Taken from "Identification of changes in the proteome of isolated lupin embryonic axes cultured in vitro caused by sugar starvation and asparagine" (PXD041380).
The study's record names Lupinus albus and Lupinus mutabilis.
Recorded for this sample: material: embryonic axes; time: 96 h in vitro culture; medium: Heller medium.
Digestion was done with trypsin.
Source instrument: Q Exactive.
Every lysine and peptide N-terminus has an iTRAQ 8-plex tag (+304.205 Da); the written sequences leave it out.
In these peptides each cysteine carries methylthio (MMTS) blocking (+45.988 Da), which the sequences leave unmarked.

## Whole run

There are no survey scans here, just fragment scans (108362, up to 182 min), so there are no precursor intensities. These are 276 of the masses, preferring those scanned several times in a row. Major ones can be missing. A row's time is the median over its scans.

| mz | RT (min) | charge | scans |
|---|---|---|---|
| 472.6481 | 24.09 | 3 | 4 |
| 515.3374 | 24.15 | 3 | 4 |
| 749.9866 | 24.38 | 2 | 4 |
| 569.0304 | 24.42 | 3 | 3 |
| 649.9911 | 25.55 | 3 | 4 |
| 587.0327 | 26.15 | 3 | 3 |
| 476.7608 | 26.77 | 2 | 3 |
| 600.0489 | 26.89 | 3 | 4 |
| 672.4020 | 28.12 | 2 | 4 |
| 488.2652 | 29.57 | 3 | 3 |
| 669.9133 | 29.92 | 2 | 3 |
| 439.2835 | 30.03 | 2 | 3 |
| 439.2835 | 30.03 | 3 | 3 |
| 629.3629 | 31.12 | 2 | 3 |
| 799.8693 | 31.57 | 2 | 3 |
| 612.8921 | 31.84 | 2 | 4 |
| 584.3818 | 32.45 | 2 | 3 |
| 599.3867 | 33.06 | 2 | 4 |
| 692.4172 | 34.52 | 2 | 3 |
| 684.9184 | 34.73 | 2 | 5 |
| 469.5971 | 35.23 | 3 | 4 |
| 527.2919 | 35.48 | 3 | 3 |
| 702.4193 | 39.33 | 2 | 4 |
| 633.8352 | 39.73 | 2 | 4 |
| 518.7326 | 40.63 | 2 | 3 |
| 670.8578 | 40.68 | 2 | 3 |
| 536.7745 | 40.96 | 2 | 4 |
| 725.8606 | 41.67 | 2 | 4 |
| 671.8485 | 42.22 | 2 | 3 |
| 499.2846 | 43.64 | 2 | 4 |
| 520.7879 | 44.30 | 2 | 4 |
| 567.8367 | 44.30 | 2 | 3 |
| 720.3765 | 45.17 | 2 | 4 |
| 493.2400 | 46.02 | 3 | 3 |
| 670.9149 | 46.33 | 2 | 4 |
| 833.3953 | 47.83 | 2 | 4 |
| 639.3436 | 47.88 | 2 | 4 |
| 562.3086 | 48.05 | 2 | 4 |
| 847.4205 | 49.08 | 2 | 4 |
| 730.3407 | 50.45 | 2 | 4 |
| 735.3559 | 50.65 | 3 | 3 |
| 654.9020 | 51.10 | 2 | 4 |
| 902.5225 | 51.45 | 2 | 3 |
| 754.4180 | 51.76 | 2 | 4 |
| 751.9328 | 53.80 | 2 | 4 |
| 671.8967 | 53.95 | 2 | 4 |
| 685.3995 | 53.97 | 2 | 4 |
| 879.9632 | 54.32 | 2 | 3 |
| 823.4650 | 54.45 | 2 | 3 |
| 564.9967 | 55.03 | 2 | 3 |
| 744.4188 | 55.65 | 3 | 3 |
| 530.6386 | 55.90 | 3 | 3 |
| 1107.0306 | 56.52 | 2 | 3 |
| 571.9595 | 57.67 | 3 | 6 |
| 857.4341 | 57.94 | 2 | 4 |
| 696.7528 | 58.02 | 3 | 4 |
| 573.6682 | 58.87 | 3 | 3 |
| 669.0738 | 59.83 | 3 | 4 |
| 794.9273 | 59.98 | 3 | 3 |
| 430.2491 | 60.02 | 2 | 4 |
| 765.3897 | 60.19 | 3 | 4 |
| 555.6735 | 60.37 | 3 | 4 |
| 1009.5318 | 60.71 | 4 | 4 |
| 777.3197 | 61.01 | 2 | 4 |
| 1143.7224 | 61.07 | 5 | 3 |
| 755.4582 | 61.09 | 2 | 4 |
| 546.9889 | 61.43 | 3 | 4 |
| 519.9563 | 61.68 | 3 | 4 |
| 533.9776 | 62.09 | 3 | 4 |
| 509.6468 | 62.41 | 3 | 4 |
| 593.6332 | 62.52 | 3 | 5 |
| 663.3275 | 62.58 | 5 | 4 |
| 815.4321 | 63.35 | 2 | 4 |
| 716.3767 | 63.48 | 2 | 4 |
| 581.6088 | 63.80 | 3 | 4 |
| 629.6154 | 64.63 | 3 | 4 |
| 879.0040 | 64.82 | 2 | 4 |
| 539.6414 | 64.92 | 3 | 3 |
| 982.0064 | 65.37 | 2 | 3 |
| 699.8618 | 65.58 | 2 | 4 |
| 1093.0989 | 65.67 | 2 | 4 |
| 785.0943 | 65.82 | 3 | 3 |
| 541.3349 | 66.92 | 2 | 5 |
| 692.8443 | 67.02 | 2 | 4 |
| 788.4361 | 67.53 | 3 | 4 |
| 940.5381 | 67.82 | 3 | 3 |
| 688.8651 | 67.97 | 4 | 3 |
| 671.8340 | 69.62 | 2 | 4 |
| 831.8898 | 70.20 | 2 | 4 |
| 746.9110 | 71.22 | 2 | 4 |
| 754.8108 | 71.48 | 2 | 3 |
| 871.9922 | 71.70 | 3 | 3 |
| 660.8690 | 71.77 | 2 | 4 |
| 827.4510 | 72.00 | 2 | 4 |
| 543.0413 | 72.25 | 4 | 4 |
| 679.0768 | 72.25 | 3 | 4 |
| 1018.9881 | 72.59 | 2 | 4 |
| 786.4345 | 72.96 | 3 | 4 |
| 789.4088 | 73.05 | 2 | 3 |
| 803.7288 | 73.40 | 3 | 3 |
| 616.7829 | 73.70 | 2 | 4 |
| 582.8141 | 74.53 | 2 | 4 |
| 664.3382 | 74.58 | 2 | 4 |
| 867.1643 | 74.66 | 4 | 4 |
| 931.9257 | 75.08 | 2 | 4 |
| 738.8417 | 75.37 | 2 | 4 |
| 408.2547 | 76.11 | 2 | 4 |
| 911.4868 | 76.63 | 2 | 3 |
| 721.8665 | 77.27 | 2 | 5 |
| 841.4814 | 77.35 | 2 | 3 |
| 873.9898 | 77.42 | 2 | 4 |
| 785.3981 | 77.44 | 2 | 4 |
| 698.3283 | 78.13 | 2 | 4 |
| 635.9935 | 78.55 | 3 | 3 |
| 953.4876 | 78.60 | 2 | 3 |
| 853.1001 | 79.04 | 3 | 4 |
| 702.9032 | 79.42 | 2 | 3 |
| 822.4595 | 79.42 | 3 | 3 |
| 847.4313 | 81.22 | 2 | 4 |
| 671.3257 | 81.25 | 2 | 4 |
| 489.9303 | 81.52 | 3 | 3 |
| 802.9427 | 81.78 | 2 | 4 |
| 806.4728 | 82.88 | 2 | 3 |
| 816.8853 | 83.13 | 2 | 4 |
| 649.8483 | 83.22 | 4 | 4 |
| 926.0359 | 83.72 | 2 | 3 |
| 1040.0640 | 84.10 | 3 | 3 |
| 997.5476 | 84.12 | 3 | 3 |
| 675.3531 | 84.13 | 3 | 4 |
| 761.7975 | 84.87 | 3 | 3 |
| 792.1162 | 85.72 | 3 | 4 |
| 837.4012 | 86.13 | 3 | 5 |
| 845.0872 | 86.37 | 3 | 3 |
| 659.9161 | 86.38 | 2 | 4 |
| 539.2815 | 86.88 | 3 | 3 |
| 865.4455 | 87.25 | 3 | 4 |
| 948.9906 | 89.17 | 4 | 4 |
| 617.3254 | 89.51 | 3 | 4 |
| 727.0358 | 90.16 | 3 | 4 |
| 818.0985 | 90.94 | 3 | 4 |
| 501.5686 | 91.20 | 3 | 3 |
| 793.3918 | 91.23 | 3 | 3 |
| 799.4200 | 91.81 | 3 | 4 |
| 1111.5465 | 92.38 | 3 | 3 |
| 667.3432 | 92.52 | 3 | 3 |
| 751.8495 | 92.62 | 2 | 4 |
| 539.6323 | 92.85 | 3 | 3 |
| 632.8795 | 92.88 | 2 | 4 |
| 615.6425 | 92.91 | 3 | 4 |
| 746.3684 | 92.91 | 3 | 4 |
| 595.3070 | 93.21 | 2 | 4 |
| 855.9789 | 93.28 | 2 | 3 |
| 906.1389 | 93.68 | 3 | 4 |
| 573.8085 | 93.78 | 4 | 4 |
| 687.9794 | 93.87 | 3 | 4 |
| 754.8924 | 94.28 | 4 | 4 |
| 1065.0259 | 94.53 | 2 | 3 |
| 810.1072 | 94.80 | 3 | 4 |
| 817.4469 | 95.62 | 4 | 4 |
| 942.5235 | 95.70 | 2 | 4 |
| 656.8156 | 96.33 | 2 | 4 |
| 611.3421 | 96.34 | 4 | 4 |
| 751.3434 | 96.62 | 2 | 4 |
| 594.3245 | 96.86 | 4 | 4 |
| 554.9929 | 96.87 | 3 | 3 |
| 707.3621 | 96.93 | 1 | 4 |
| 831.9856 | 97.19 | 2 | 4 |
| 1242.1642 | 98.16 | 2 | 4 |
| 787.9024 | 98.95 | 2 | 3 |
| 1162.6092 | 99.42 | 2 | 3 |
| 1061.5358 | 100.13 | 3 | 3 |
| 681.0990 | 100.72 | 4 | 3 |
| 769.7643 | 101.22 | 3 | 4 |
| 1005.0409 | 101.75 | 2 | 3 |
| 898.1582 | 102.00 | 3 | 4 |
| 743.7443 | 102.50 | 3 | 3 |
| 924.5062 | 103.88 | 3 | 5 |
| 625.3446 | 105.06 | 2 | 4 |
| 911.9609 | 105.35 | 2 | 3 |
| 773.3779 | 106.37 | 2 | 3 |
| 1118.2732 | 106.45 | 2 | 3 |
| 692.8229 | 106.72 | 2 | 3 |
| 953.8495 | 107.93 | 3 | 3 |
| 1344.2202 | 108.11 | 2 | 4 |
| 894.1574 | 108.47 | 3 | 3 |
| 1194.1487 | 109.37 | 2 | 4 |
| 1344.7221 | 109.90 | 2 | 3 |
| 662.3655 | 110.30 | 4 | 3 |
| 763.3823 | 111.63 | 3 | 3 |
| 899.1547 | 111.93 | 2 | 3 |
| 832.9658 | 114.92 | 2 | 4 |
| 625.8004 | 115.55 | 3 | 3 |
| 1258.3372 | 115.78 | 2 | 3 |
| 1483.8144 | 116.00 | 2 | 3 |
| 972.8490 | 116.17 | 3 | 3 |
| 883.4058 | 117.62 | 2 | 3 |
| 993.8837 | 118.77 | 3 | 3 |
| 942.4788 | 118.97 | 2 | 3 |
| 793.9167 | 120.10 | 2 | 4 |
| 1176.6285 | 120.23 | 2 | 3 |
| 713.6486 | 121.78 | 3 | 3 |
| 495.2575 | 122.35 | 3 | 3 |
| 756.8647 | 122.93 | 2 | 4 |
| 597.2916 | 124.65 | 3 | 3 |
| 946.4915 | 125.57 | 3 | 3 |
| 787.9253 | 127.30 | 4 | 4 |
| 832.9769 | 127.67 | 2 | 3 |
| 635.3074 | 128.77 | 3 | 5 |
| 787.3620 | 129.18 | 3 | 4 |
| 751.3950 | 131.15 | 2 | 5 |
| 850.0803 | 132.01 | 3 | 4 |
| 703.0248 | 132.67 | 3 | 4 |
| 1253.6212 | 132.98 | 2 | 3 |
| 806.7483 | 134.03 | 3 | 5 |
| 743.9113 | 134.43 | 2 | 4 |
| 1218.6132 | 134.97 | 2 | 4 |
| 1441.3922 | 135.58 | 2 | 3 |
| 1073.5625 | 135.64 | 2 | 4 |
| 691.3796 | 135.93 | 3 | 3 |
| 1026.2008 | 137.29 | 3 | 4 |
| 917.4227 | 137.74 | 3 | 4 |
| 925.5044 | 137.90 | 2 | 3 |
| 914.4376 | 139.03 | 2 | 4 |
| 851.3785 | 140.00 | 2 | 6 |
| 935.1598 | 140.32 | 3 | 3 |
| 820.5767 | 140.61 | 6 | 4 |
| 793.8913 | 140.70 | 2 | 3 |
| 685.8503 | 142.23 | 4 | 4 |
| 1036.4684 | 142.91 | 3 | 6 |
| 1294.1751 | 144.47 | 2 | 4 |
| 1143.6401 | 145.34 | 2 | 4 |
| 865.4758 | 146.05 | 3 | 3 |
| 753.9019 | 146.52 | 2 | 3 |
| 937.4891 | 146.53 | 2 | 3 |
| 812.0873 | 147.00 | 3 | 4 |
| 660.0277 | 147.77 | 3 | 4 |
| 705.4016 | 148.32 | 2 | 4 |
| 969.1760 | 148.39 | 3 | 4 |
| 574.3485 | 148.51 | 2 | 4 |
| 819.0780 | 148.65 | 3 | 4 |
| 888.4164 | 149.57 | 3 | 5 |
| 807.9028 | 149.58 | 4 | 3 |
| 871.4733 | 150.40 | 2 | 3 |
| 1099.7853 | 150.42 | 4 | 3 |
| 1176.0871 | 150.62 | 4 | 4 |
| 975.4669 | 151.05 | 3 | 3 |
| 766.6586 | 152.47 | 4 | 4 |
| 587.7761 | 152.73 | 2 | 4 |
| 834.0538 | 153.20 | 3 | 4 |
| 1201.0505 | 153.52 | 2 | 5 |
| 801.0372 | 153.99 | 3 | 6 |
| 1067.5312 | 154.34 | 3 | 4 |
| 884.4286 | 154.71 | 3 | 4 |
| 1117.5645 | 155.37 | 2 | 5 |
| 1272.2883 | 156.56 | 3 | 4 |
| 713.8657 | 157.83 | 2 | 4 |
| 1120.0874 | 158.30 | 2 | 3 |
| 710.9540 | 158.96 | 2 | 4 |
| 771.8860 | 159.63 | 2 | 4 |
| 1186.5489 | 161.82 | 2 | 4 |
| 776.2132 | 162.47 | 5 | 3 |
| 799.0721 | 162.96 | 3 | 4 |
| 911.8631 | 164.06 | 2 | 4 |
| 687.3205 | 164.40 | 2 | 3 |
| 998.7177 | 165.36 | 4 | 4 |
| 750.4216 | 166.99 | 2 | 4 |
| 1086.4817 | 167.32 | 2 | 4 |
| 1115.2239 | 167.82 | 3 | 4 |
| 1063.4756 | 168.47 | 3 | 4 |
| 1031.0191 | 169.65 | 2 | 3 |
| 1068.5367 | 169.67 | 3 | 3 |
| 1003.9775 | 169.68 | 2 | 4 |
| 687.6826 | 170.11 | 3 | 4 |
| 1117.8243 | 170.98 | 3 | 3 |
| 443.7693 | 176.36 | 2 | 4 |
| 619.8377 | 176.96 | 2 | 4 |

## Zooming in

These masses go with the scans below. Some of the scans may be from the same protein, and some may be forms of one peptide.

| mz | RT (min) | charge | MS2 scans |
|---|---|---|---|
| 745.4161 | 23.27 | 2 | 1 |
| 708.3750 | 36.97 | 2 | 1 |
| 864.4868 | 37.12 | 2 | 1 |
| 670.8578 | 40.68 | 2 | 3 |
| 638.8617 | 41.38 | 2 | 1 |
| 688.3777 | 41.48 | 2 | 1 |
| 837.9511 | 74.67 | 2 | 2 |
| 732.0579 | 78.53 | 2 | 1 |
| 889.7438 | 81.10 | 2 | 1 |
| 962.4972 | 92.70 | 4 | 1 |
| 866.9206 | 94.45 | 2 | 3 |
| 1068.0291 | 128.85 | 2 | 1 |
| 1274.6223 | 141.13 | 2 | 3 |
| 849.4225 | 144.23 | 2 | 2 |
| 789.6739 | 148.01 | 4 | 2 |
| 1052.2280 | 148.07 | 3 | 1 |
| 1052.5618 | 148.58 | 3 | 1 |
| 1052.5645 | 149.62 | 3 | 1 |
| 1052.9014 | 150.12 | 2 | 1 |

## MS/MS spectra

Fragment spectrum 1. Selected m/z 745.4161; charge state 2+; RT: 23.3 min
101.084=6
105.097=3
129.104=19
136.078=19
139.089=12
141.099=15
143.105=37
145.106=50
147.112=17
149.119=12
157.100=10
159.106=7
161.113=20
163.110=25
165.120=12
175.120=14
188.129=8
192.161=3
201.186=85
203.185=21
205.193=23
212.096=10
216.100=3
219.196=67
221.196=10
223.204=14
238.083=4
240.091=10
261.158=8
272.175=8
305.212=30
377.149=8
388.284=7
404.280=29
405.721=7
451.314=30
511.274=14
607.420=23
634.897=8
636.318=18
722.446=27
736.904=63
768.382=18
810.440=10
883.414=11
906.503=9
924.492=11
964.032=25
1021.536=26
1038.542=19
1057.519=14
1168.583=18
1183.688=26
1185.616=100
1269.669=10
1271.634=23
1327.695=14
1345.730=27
Possible identities:
1. FNSDDRK	medium
Source protein: Putative 26S proteasome complex ubiquitin receptor, subunit Rpn13, UCH-binding protein (Lalb_Chr05g0223811, A0A6A4QK78, Lupinus albus), if the peptide is right
Identified fragments: 451.314 y1; 607.420 y2; 722.446 y3; 924.492 y5; 1038.542 y6; 768.382 b4; 883.414 b5; 906.503 y5-H2O; 1021.536 y6-NH3; 511.274 y6-NH3^2; 636.318 b3-NH3; 736.904 p-NH3^2; 305.212 whole tag

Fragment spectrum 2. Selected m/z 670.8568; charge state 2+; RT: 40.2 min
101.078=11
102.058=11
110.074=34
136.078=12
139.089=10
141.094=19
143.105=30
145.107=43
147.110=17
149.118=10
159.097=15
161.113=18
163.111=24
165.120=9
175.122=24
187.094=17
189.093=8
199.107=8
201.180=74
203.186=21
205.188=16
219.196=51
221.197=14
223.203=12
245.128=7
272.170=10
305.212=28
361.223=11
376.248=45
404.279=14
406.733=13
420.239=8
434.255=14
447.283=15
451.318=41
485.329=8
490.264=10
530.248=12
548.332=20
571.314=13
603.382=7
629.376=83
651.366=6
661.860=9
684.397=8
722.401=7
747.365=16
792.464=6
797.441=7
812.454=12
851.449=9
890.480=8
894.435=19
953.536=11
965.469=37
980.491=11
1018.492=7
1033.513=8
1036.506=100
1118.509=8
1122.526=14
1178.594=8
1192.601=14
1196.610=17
Possible identities:
1. AAFGAEEVSR	high
Source protein: VOC domain-containing protein (LLUT_LOCUS3879, A0AAV1W0U7, Lupinus luteus)
Identified fragments: 175.122 y1; 361.223 y3; 490.264 y4; 747.365 y7; 894.435 y8; 965.469 y9; 376.248 b1; 447.283 b2; 651.366 b4; 722.401 b5; 851.449 b6; 980.491 b7; 245.128 y2-NH3; 661.860 p-H2O^2; 305.212 whole tag

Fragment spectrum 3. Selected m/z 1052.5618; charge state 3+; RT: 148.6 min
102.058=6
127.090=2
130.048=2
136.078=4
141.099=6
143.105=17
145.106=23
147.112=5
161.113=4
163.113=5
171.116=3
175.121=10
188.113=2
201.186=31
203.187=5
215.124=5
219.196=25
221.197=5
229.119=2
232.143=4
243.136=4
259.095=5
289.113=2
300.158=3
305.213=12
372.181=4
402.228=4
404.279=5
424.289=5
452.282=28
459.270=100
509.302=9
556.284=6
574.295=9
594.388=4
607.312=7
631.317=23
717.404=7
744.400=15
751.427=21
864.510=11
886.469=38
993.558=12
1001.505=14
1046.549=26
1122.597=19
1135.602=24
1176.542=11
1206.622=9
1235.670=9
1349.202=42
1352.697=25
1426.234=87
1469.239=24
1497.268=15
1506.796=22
Possible identities:
1. FGLQ(+0.98)LEEITEQEKDAALGN(+0.98)GGLGR	fairly high
Source protein: Alpha-1,4 glucan phosphorylase (Lalb_Chr15g0082621, A0A6A4P9Y9, Lupinus albus)
Identified fragments: 175.121 y1; 232.143 y2; 459.270 y5; 574.295 y6; 631.317 y7; 744.400 y8; 886.469 y10; 1001.505 y11; 717.404 y12^2; 1352.697 y23^2; 452.282 b1; 509.302 b2; 751.427 b4; 864.510 b5; 993.558 b6; 1122.597 b7; 1235.670 b8; 1135.602 b14^2; 1206.622 b16^2; 1349.202 b19^2; 424.289 a1; 594.388 a3; 1046.549 p-H2O^3; 243.136 int. LQ(+0.98); 259.095 int. EE; 300.158 int. GLQ(+0.98); 305.213 whole tag

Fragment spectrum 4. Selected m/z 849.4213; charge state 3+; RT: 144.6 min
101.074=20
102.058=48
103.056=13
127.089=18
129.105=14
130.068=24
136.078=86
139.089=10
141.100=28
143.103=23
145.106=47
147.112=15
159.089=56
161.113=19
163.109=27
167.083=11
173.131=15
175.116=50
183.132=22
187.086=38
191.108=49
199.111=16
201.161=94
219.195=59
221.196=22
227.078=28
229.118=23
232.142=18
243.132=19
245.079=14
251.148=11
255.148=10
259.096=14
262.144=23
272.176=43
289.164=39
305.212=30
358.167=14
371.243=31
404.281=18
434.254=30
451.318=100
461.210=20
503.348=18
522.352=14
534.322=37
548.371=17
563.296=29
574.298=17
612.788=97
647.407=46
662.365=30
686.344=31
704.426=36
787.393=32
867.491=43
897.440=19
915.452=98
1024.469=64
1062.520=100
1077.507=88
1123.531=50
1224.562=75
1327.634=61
Possible identities:
1. EEVGEDNFFLFGATAEDVPR	high
Source protein: Alpha-1,4 glucan phosphorylase (Lalb_Chr15g0082621, A0A6A4P9Y9, Lupinus albus)
Identified fragments: 175.116 y1; 371.243 y3; 686.344 y6; 787.393 y7; 915.452 y9; 1062.520 y10; 434.254 b1; 563.296 b2; 662.365 b3; 1077.507 b7; 1224.562 b8; 255.148 y2-NH3; 897.440 y9-H2O; 305.212 whole tag

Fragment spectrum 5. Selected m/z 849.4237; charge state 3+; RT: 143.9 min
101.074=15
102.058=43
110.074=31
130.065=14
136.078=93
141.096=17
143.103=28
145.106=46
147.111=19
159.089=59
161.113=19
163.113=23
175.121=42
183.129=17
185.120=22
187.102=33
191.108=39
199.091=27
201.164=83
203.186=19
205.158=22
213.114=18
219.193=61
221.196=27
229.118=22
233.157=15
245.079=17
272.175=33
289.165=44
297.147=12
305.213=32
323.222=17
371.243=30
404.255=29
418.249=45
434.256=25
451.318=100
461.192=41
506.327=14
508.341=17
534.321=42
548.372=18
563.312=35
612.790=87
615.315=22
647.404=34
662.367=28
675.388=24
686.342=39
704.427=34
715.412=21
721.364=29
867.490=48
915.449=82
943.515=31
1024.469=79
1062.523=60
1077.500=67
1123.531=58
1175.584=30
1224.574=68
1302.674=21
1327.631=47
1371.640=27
The same precursor as scan 4. Recurring here: scan 4's b3, b7, b8, y1, y3, y6, y9 and y10.
Possible identities:
1. EEVGEDNFFLFGATAEDVPR	fairly high
Source protein: Alpha-1,4 glucan phosphorylase (Lalb_Chr15g0082621, A0A6A4P9Y9, Lupinus albus)
Identified fragments: 175.121 y1; 272.175 y2; 371.243 y3; 615.315 y5; 686.342 y6; 915.449 y9; 1062.523 y10; 1175.584 y11; 434.256 b1; 662.367 b3; 1077.500 b7; 1224.574 b8; 1371.640 b9; 305.213 whole tag

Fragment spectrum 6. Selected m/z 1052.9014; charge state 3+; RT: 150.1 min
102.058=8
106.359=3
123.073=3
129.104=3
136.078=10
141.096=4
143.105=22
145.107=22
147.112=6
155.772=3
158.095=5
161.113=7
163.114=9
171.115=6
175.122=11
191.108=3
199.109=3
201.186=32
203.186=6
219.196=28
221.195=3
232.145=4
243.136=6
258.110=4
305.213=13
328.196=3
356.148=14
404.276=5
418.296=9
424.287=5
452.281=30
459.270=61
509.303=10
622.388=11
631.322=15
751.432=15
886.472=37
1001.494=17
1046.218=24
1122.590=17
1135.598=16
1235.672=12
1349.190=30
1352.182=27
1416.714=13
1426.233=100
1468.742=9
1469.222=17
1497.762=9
Possible identities:
1. FGLELEEITEQEKDAALGN(+0.98)GGLGR isolated at M+1	fairly high
Source protein: Alpha-1,4 glucan phosphorylase (Lalb_Chr15g0082621, A0A6A4P9Y9, Lupinus albus) (or a close relative)
Identified fragments: 175.122 y1; 232.145 y2; 459.270 y5; 631.322 y7; 886.472 y10; 1001.494 y11; 452.281 b1; 509.303 b2; 622.388 b3; 751.432 b4; 1122.590 b7; 1235.672 b8; 1135.598 b14^2; 1349.190 b19^2; 158.095 y1-NH3; 328.196 y3-NH3; 424.287 a1; 243.136 int. LE; 258.110 int. EQ; 305.213 whole tag

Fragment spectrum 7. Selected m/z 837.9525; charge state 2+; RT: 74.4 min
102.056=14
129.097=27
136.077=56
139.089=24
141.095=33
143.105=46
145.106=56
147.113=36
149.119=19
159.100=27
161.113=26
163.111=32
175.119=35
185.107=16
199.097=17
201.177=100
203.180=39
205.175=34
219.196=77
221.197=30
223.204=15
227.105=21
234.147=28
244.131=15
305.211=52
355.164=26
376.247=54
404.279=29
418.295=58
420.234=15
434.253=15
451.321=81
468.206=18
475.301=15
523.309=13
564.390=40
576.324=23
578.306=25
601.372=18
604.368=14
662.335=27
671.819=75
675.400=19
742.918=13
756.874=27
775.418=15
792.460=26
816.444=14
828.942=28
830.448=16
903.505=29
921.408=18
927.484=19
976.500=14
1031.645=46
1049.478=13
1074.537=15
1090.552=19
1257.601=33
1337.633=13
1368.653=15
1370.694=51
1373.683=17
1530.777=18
Possible identities:
1. LSENPNDIEALR	medium
Source protein: Putative 43kDa postsynaptic protein (Lalb_Chr20g0113111, A0A6A5N0V7, Lupinus albus), if the peptide is right
Identified fragments: 175.119 y1; 601.372 y5; 830.448 y7; 927.484 y8; 1257.601 y11; 418.295 b1; 1074.537 b7; 1370.694 b10-NH3; 828.942 p-H2O^2; 102.056 immonium E; 305.211 whole tag

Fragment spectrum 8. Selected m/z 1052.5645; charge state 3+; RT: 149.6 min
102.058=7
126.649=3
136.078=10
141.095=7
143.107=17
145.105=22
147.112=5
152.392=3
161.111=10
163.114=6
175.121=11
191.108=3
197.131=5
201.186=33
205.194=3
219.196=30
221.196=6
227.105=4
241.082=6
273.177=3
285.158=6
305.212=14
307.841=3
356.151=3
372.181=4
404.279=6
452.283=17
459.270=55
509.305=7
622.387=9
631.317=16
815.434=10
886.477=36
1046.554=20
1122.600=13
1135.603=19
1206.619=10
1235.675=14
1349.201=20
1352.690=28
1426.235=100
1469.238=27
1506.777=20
Same precursor as scan 3. The peaks in common include scan 3's b14^2, b16^2, b19^2, y1, y5, y7, y10 and y23^2.
Possible identities:
1. FGLQ(+0.98)LEEITEQEKDAALGN(+0.98)GGLGR	medium
Source protein: Alpha-1,4 glucan phosphorylase (Lalb_Chr15g0082621, A0A6A4P9Y9, Lupinus albus), if the peptide is right
Identified fragments: 175.121 y1; 459.270 y5; 631.317 y7; 815.434 y9; 886.477 y10; 1352.690 y23^2; 452.283 b1; 509.305 b2; 622.387 b3; 1122.600 b7; 1235.675 b8; 1135.603 b14^2; 1206.619 b16^2; 1349.201 b19^2; 1046.554 p-H2O^3; 285.158 int. GGLG; 305.212 whole tag

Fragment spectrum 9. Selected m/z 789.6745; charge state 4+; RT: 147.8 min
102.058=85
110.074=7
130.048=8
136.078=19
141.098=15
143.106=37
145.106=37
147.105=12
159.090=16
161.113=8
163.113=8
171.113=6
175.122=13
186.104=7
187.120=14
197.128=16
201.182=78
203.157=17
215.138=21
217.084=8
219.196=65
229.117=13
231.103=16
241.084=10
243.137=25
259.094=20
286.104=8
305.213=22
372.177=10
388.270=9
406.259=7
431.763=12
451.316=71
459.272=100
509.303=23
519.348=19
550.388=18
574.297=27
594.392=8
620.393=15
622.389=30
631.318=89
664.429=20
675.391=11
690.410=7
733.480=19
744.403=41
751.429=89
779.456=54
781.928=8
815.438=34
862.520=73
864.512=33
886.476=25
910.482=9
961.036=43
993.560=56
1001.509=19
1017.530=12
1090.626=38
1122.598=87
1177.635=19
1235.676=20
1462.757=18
The same neutral mass as scan 3, in a different charge state. The peaks in common include that scan's b8, y1, y5, y6, y7, y8, y10 and y11.
Possible identities:
1. FGLQ(+0.98)LEEITEQEKDAALGN(+0.98)GGLGR	high
Source protein: Alpha-1,4 glucan phosphorylase (Lalb_Chr15g0082621, A0A6A4P9Y9, Lupinus albus)
Identified fragments: 175.122 y1; 459.272 y5; 574.297 y6; 631.318 y7; 744.403 y8; 815.438 y9; 886.476 y10; 1001.509 y11; 781.928 y13^2; 910.482 y15^2; 1017.530 y17^2; 509.303 b2; 622.389 b3; 751.429 b4; 864.512 b5; 993.560 b6; 1122.598 b7; 1235.676 b8; 1462.757 b22^2; 594.392 a3; 171.113 int. GL; 197.128 int. IT-H2O; 215.138 int. IT; 241.084 int. EE-H2O; 243.137 int. LQ(+0.98); 259.094 int. EE; 372.177 int. Q(+0.98)LE; 690.410 int. QEK; 305.213 whole tag

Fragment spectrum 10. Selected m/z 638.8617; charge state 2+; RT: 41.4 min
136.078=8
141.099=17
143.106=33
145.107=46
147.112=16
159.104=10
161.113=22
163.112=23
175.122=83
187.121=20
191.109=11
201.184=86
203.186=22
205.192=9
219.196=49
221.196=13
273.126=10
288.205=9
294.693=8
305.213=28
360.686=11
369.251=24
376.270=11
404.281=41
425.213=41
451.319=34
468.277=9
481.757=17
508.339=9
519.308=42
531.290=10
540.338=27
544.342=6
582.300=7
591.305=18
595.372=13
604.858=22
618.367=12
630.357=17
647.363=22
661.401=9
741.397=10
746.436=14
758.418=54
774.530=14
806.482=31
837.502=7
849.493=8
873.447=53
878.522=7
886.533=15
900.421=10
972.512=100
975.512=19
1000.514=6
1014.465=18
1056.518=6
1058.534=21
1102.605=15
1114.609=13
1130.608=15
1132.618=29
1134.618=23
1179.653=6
Possible identities:
1. VDQVQLDR	high
Source protein: Complex III subunit II (Lalb_Chr09g0331671, A0A6A4Q189, Lupinus albus)
Identified fragments: 175.122 y1; 531.290 y4; 630.357 y5; 758.418 y6; 873.447 y7; 404.281 b1; 519.308 b2; 647.363 b3; 746.436 b4; 1102.605 b7; 741.397 y6-NH3; 305.213 whole tag

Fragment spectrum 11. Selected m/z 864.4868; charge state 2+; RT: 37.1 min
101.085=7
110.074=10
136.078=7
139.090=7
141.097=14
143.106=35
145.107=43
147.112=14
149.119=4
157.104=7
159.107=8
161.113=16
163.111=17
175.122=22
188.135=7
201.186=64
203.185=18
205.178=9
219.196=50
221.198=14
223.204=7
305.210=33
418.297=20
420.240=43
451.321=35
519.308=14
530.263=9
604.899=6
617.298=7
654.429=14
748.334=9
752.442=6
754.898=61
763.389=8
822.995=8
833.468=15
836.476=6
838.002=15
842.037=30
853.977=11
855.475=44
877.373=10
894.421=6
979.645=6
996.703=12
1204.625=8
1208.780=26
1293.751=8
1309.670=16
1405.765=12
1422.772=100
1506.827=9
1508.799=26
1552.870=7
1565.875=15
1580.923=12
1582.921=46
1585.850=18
Possible identities:
1. LKEMSPEER isolated at M+1	fairly high
Source protein: Alpha-1,4 glucan phosphorylase (Lalb_Chr15g0082621, A0A6A4P9Y9, Lupinus albus)
Identified fragments: 175.122 y1; 530.263 y4; 617.298 y5; 748.334 y6; 877.373 y7; 1309.670 y8; 418.297 b1; 979.645 b3; 1552.870 b8; 855.475 p-NH3^2

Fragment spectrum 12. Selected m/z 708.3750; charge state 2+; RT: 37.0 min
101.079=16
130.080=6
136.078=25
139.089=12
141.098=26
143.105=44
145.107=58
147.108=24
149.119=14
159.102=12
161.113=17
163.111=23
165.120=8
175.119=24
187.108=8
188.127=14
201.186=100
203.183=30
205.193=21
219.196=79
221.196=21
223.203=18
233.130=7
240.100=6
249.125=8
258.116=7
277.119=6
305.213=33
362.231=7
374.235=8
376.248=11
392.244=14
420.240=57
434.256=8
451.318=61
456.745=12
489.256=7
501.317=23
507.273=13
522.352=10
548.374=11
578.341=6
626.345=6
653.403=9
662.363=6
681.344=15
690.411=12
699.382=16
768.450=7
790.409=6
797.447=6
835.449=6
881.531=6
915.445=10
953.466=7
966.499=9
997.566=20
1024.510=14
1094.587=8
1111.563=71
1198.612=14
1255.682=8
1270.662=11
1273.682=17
Possible identities:
1. SAYSSDAAALR	medium
Source protein: K Homology domain-containing protein (LLUT_LOCUS28961, A0AAV1Y3I2, Lupinus luteus), if the peptide is right
Identified fragments: 175.119 y1; 501.317 y5; 790.409 y8; 953.466 y9; 1024.510 y10; 392.244 b1; 626.345 b3; 915.445 b6; 699.382 p-H2O^2; 136.078 immonium Y; 305.213 whole tag

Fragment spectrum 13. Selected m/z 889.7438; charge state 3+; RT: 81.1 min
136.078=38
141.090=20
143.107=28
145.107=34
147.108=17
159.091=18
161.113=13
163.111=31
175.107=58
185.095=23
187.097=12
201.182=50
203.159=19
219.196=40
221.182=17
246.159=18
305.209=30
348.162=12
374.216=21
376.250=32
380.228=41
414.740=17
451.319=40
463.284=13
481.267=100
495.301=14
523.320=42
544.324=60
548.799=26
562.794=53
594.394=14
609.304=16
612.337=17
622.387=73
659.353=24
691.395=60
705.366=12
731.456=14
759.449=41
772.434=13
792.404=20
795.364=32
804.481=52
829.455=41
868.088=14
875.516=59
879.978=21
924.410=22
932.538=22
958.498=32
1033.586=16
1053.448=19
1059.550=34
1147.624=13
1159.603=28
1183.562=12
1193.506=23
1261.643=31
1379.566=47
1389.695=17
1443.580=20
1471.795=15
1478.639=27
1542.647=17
Possible identities: no peptide assigned

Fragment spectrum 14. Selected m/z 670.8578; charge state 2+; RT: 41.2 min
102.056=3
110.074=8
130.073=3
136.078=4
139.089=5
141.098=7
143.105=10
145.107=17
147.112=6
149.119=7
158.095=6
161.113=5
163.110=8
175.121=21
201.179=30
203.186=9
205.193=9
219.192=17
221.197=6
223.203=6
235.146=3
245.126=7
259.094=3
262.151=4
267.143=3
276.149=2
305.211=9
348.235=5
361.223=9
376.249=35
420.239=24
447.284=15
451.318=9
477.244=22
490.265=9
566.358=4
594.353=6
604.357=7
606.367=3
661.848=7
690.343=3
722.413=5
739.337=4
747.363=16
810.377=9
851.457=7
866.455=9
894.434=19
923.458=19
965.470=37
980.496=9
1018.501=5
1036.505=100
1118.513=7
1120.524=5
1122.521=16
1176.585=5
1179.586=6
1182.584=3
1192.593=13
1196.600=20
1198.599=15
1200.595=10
The same precursor as scan 2. Recurring here: that scan's b6, b7, y1, y3, y4, y7, y8 and y9.
Possible identities:
1. AAFGAEEVSR	high
Source protein: VOC domain-containing protein (LLUT_LOCUS3879, A0AAV1W0U7, Lupinus luteus)
Identified fragments: 175.121 y1; 262.151 y2; 361.223 y3; 490.265 y4; 690.343 y6; 747.363 y7; 894.434 y8; 965.470 y9; 376.249 b1; 447.284 b2; 594.353 b3; 722.413 b5; 851.457 b6; 980.496 b7; 158.095 y1-NH3; 245.126 y2-NH3; 566.358 a3; 661.848 p-H2O^2; 102.056 immonium E; 305.211 whole tag
Apparently also in the isolation window: DIAFDQSSR, charge 2, m/z 671.85; its peaks: 477.244 y4; 604.357 b3; 739.337 y6; 810.377 y7; 866.455 b5; 923.458 y8

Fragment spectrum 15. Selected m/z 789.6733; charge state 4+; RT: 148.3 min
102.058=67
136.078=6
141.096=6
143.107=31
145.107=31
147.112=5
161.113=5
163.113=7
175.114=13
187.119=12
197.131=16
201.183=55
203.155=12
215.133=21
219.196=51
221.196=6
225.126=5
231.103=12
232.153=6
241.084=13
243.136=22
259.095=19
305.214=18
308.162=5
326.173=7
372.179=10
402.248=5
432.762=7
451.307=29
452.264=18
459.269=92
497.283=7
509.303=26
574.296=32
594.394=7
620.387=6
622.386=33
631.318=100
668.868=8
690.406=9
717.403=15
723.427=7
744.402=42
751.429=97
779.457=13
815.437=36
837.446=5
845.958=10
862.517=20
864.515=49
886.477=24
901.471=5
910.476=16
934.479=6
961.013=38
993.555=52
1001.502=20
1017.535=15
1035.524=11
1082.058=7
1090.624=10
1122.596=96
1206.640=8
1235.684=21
Same neutral mass as scan 3, at another charge and at about the same time. Recurring here: that scan's b16^2, y5, y6, y7, y8, y10, y11 and y12^2.
Possible identities:
1. FGLQ(+0.98)LEEITEQEKDAALGN(+0.98)GGLGR	high
Source protein: Alpha-1,4 glucan phosphorylase (Lalb_Chr15g0082621, A0A6A4P9Y9, Lupinus albus)
Identified fragments: 402.248 y4; 459.269 y5; 574.296 y6; 631.318 y7; 744.402 y8; 815.437 y9; 886.477 y10; 1001.502 y11; 717.403 y12^2; 845.958 y14^2; 910.476 y15^2; 961.013 y16^2; 1017.535 y17^2; 1082.058 y18^2; 509.303 b2; 622.386 b3; 751.429 b4; 864.515 b5; 993.555 b6; 1122.596 b7; 1235.684 b8; 1206.640 b16^2; 837.446 y14-NH3^2; 901.471 y15-H2O^2; 594.394 a3; 241.084 int. EE-H2O; 243.136 int. LQ(+0.98); 259.095 int. EE; 372.179 int. Q(+0.98)LE; 690.406 int. QEK; 305.214 whole tag

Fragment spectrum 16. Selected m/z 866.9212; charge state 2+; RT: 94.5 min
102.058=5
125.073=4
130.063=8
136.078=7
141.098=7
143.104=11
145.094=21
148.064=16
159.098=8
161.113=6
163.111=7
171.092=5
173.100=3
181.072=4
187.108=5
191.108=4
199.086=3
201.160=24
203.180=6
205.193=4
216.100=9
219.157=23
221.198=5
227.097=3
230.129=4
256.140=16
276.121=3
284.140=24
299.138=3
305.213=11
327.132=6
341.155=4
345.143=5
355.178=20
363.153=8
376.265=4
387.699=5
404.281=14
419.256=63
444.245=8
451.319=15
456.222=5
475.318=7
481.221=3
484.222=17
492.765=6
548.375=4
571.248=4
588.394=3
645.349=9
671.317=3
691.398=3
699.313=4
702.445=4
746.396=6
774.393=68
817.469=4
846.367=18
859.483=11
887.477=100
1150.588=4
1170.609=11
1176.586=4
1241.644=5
Possible identities: unknown

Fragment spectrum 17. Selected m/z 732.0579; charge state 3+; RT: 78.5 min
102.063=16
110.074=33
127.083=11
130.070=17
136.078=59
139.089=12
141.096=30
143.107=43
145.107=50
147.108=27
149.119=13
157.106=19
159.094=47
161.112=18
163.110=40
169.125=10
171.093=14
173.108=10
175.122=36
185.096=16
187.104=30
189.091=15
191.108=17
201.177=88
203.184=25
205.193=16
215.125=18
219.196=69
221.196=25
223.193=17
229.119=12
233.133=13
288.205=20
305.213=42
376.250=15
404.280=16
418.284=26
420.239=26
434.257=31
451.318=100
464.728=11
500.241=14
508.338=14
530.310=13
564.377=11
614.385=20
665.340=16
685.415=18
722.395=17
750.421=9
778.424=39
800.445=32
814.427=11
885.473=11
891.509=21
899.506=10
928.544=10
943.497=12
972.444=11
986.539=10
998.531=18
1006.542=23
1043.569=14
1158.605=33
Possible identities:
1. EGSSIIN(+0.98)TTSVN(+0.98)AYK	high
Source protein: Putative short-chain dehydrogenase/reductase SDR (Lalb_Chr02g0148301, A0A6A4R025, Lupinus albus)
Identified fragments: 451.318 y1; 614.385 y2; 685.415 y3; 800.445 y4; 899.506 y5; 986.539 y6; 434.257 b1; 665.340 b4; 778.424 b5; 891.509 b6; 1006.542 b7; 136.078 immonium Y; 305.213 whole tag

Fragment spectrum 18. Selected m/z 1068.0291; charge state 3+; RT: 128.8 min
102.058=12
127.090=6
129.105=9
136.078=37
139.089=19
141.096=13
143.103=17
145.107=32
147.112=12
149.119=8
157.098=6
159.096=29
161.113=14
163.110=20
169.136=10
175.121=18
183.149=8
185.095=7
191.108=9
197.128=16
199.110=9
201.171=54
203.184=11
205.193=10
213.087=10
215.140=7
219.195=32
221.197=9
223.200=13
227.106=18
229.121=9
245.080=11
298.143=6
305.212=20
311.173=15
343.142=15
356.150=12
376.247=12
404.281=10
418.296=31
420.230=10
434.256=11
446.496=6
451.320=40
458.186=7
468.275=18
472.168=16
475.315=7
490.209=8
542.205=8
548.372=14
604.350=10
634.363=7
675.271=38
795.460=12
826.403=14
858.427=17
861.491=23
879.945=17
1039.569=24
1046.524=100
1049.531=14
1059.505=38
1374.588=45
Possible identities: not identified

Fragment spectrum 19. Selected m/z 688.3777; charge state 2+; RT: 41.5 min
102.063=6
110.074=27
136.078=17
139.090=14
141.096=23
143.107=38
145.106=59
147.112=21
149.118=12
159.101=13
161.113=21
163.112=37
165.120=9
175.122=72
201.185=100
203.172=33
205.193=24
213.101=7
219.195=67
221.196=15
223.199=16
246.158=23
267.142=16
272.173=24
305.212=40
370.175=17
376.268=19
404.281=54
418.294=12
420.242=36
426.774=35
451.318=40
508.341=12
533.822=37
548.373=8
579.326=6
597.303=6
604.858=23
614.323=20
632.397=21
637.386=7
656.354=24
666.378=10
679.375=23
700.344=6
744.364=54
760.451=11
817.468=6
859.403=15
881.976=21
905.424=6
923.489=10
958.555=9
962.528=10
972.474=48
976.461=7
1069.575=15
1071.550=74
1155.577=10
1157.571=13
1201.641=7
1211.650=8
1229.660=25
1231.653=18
Possible identities:
1. VLDGAAGTPDR	medium
Source protein: K Homology domain-containing protein (LLUT_LOCUS28961, A0AAV1Y3I2, Lupinus luteus), if the peptide is right
Identified fragments: 175.122 y1; 744.364 y8; 859.403 y9; 972.474 y10; 404.281 b1; 632.397 b3; 760.451 b5; 1201.641 b10; 370.175 y3-NH3; 679.375 p-H2O^2; 305.212 whole tag

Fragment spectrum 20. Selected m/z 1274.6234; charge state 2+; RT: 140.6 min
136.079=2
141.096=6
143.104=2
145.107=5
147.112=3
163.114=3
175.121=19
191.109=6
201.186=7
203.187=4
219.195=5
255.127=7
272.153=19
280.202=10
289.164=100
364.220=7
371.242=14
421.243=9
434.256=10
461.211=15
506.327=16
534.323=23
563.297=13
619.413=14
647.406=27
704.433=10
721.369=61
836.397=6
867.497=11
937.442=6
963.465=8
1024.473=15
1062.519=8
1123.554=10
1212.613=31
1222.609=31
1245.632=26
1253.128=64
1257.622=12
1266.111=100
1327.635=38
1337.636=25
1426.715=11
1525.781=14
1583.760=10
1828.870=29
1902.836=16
Possible identities:
1. EEVGEDNFFLFGATAEDVPR isolated at M+2	medium
Source protein: Alpha-1,4 glucan phosphorylase (Lalb_Chr15g0082621, A0A6A4P9Y9, Lupinus albus), if the peptide is right
Identified fragments: 175.121 y1; 371.242 y3; 1062.519 y10; 1583.760 y14; 434.256 b1; 563.297 b2; 963.465 b6

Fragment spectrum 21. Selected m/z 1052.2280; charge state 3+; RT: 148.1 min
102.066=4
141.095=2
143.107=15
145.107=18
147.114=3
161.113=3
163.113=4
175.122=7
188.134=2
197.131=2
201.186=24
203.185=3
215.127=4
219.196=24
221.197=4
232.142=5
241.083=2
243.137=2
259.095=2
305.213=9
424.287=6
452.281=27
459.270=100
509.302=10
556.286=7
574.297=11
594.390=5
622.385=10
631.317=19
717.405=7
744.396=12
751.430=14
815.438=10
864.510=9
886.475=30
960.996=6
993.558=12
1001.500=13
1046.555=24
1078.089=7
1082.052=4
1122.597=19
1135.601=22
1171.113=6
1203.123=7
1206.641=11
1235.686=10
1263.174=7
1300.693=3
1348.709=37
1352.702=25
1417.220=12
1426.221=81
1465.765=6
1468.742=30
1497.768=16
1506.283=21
Possible identities:
1. FGLELEEITEQEKDAALGNGGLGR	high
Source protein: Alpha-1,4 glucan phosphorylase (Lalb_Chr15g0082621, A0A6A4P9Y9, Lupinus albus) (or a close relative)
Identified fragments: 175.122 y1; 232.142 y2; 459.270 y5; 452.281 b1; 509.302 b2; 622.385 b3; 751.430 b4; 864.510 b5; 993.558 b6; 1122.597 b7; 1235.686 b8; 1465.765 b10; 1078.089 b13^2; 1135.601 b14^2; 1171.113 b15^2; 1206.641 b16^2; 1263.174 b17^2; 1348.709 b19^2; 556.286 y6-NH3; 424.287 a1; 594.390 a3; 1046.555 p-NH3^3; 305.213 whole tag

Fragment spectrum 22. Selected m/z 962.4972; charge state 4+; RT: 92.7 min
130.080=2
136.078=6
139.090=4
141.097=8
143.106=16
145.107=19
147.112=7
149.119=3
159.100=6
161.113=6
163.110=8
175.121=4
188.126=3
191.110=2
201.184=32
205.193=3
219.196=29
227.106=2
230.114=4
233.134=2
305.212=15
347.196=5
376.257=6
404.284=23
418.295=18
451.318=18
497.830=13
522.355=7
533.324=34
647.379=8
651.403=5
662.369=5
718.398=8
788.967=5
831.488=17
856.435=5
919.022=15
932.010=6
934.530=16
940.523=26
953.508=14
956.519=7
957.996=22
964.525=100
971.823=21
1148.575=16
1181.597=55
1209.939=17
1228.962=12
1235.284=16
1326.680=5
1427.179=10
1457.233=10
Possible identities:
1. VTGKPEEQVEVDTDRDNFMNPWEAK	fairly high
Source protein: ATP-dependent Clp protease proteolytic subunit (Lalb_Chr10g0091591, A0A6A4PUH0, Lupinus albus)
Identified fragments: 451.318 y1; 522.355 y2; 651.403 y3; 934.530 y5; 1326.680 y8; 856.435 y11^2; 1427.179 y21^2; 1148.575 y24^3; 404.284 b1; 497.830 b4^2; 788.967 b9^2; 1457.233 b20^2; 971.823 b20^3; 957.996 p-H2O^4; 305.212 whole tag

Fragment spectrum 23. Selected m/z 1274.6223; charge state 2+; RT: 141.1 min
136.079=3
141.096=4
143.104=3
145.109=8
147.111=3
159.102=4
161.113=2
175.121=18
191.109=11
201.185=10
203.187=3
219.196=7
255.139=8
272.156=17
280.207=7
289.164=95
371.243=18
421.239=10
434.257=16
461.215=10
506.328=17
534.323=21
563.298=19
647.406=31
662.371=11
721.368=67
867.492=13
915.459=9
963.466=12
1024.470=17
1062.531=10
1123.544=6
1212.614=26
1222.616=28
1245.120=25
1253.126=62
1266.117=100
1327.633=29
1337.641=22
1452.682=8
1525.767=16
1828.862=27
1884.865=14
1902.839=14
Possible identities:
1. EEVGEDNFFLFGATAEDVPR isolated at M+2	fairly high
Source protein: Alpha-1,4 glucan phosphorylase (Lalb_Chr15g0082621, A0A6A4P9Y9, Lupinus albus)
Identified fragments: 175.121 y1; 371.243 y3; 915.459 y9; 1062.531 y10; 1884.865 y17; 434.257 b1; 563.298 b2; 662.371 b3; 963.466 b6

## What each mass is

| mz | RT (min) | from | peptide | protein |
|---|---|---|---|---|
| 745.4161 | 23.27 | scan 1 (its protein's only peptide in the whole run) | FNSDDRK (uncertain) | Putative 26S proteasome complex ubiquitin receptor, subunit Rpn13, UCH-binding protein (A0A6A4QK78), if the peptide is right (rests on one peptide) |
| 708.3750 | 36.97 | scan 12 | SAYSSDAAALR (uncertain) | K Homology domain-containing protein (A0AAV1Y3I2), if the peptide is right |
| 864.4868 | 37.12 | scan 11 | LKEMSPEER isolated at M+1 | Alpha-1,4 glucan phosphorylase (A0A6A4P9Y9) |
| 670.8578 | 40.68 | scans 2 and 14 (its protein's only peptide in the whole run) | AAFGAEEVSR | VOC domain-containing protein (A0AAV1W0U7) (rests on one peptide) |
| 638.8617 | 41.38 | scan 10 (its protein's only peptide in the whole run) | VDQVQLDR | Complex III subunit II (A0A6A4Q189) (rests on one peptide) |
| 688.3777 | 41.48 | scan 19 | VLDGAAGTPDR (uncertain) | K Homology domain-containing protein (A0AAV1Y3I2), if the peptide is right |
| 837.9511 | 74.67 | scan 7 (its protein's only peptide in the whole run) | LSENPNDIEALR (uncertain) | Putative 43kDa postsynaptic protein (A0A6A5N0V7), if the peptide is right (rests on one peptide) |
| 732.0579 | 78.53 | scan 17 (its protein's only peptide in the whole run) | EGSSIIN(+0.98)TTSVN(+0.98)AYK | Putative short-chain dehydrogenase/reductase SDR (A0A6A4R025) (rests on one peptide) |
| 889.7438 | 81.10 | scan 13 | unknown | - |
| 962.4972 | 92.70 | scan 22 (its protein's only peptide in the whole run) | VTGKPEEQVEVDTDRDNFMNPWEAK | ATP-dependent Clp protease proteolytic subunit (A0A6A4PUH0) (rests on one peptide) |
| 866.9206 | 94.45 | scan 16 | unknown | - |
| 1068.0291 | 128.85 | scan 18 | unknown | - |
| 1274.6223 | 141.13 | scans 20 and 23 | EEVGEDNFFLFGATAEDVPR isolated at M+2 | Alpha-1,4 glucan phosphorylase (A0A6A4P9Y9) |
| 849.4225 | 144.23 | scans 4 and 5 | EEVGEDNFFLFGATAEDVPR | Alpha-1,4 glucan phosphorylase (A0A6A4P9Y9) |
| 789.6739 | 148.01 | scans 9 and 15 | FGLQ(+0.98)LEEITEQEKDAALGN(+0.98)GGLGR | Alpha-1,4 glucan phosphorylase (A0A6A4P9Y9) |
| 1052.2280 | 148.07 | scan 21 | FGLELEEITEQEKDAALGNGGLGR | Alpha-1,4 glucan phosphorylase (A0A6A4P9Y9) (or a close relative) |
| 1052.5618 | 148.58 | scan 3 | FGLQ(+0.98)LEEITEQEKDAALGN(+0.98)GGLGR | Alpha-1,4 glucan phosphorylase (A0A6A4P9Y9) |
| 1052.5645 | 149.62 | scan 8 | FGLQ(+0.98)LEEITEQEKDAALGN(+0.98)GGLGR (uncertain) | Alpha-1,4 glucan phosphorylase (A0A6A4P9Y9), if the peptide is right |
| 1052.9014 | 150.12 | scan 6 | FGLELEEITEQEKDAALGN(+0.98)GGLGR isolated at M+1 | Alpha-1,4 glucan phosphorylase (A0A6A4P9Y9) (or a close relative) |

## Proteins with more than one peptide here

- Scans 3, 4, 5, 6, 9, 11, 15, 21 and 23: 4 peptides of Alpha-1,4 glucan phosphorylase (Lalb_Chr15g0082621, A0A6A4P9Y9, Lupinus albus). These scans cover residues 121-144, 595-603 and 709-728 of its 842 residues. 1 of the peptides could also come from a close relative. Scans 8 and 20 may belong here too.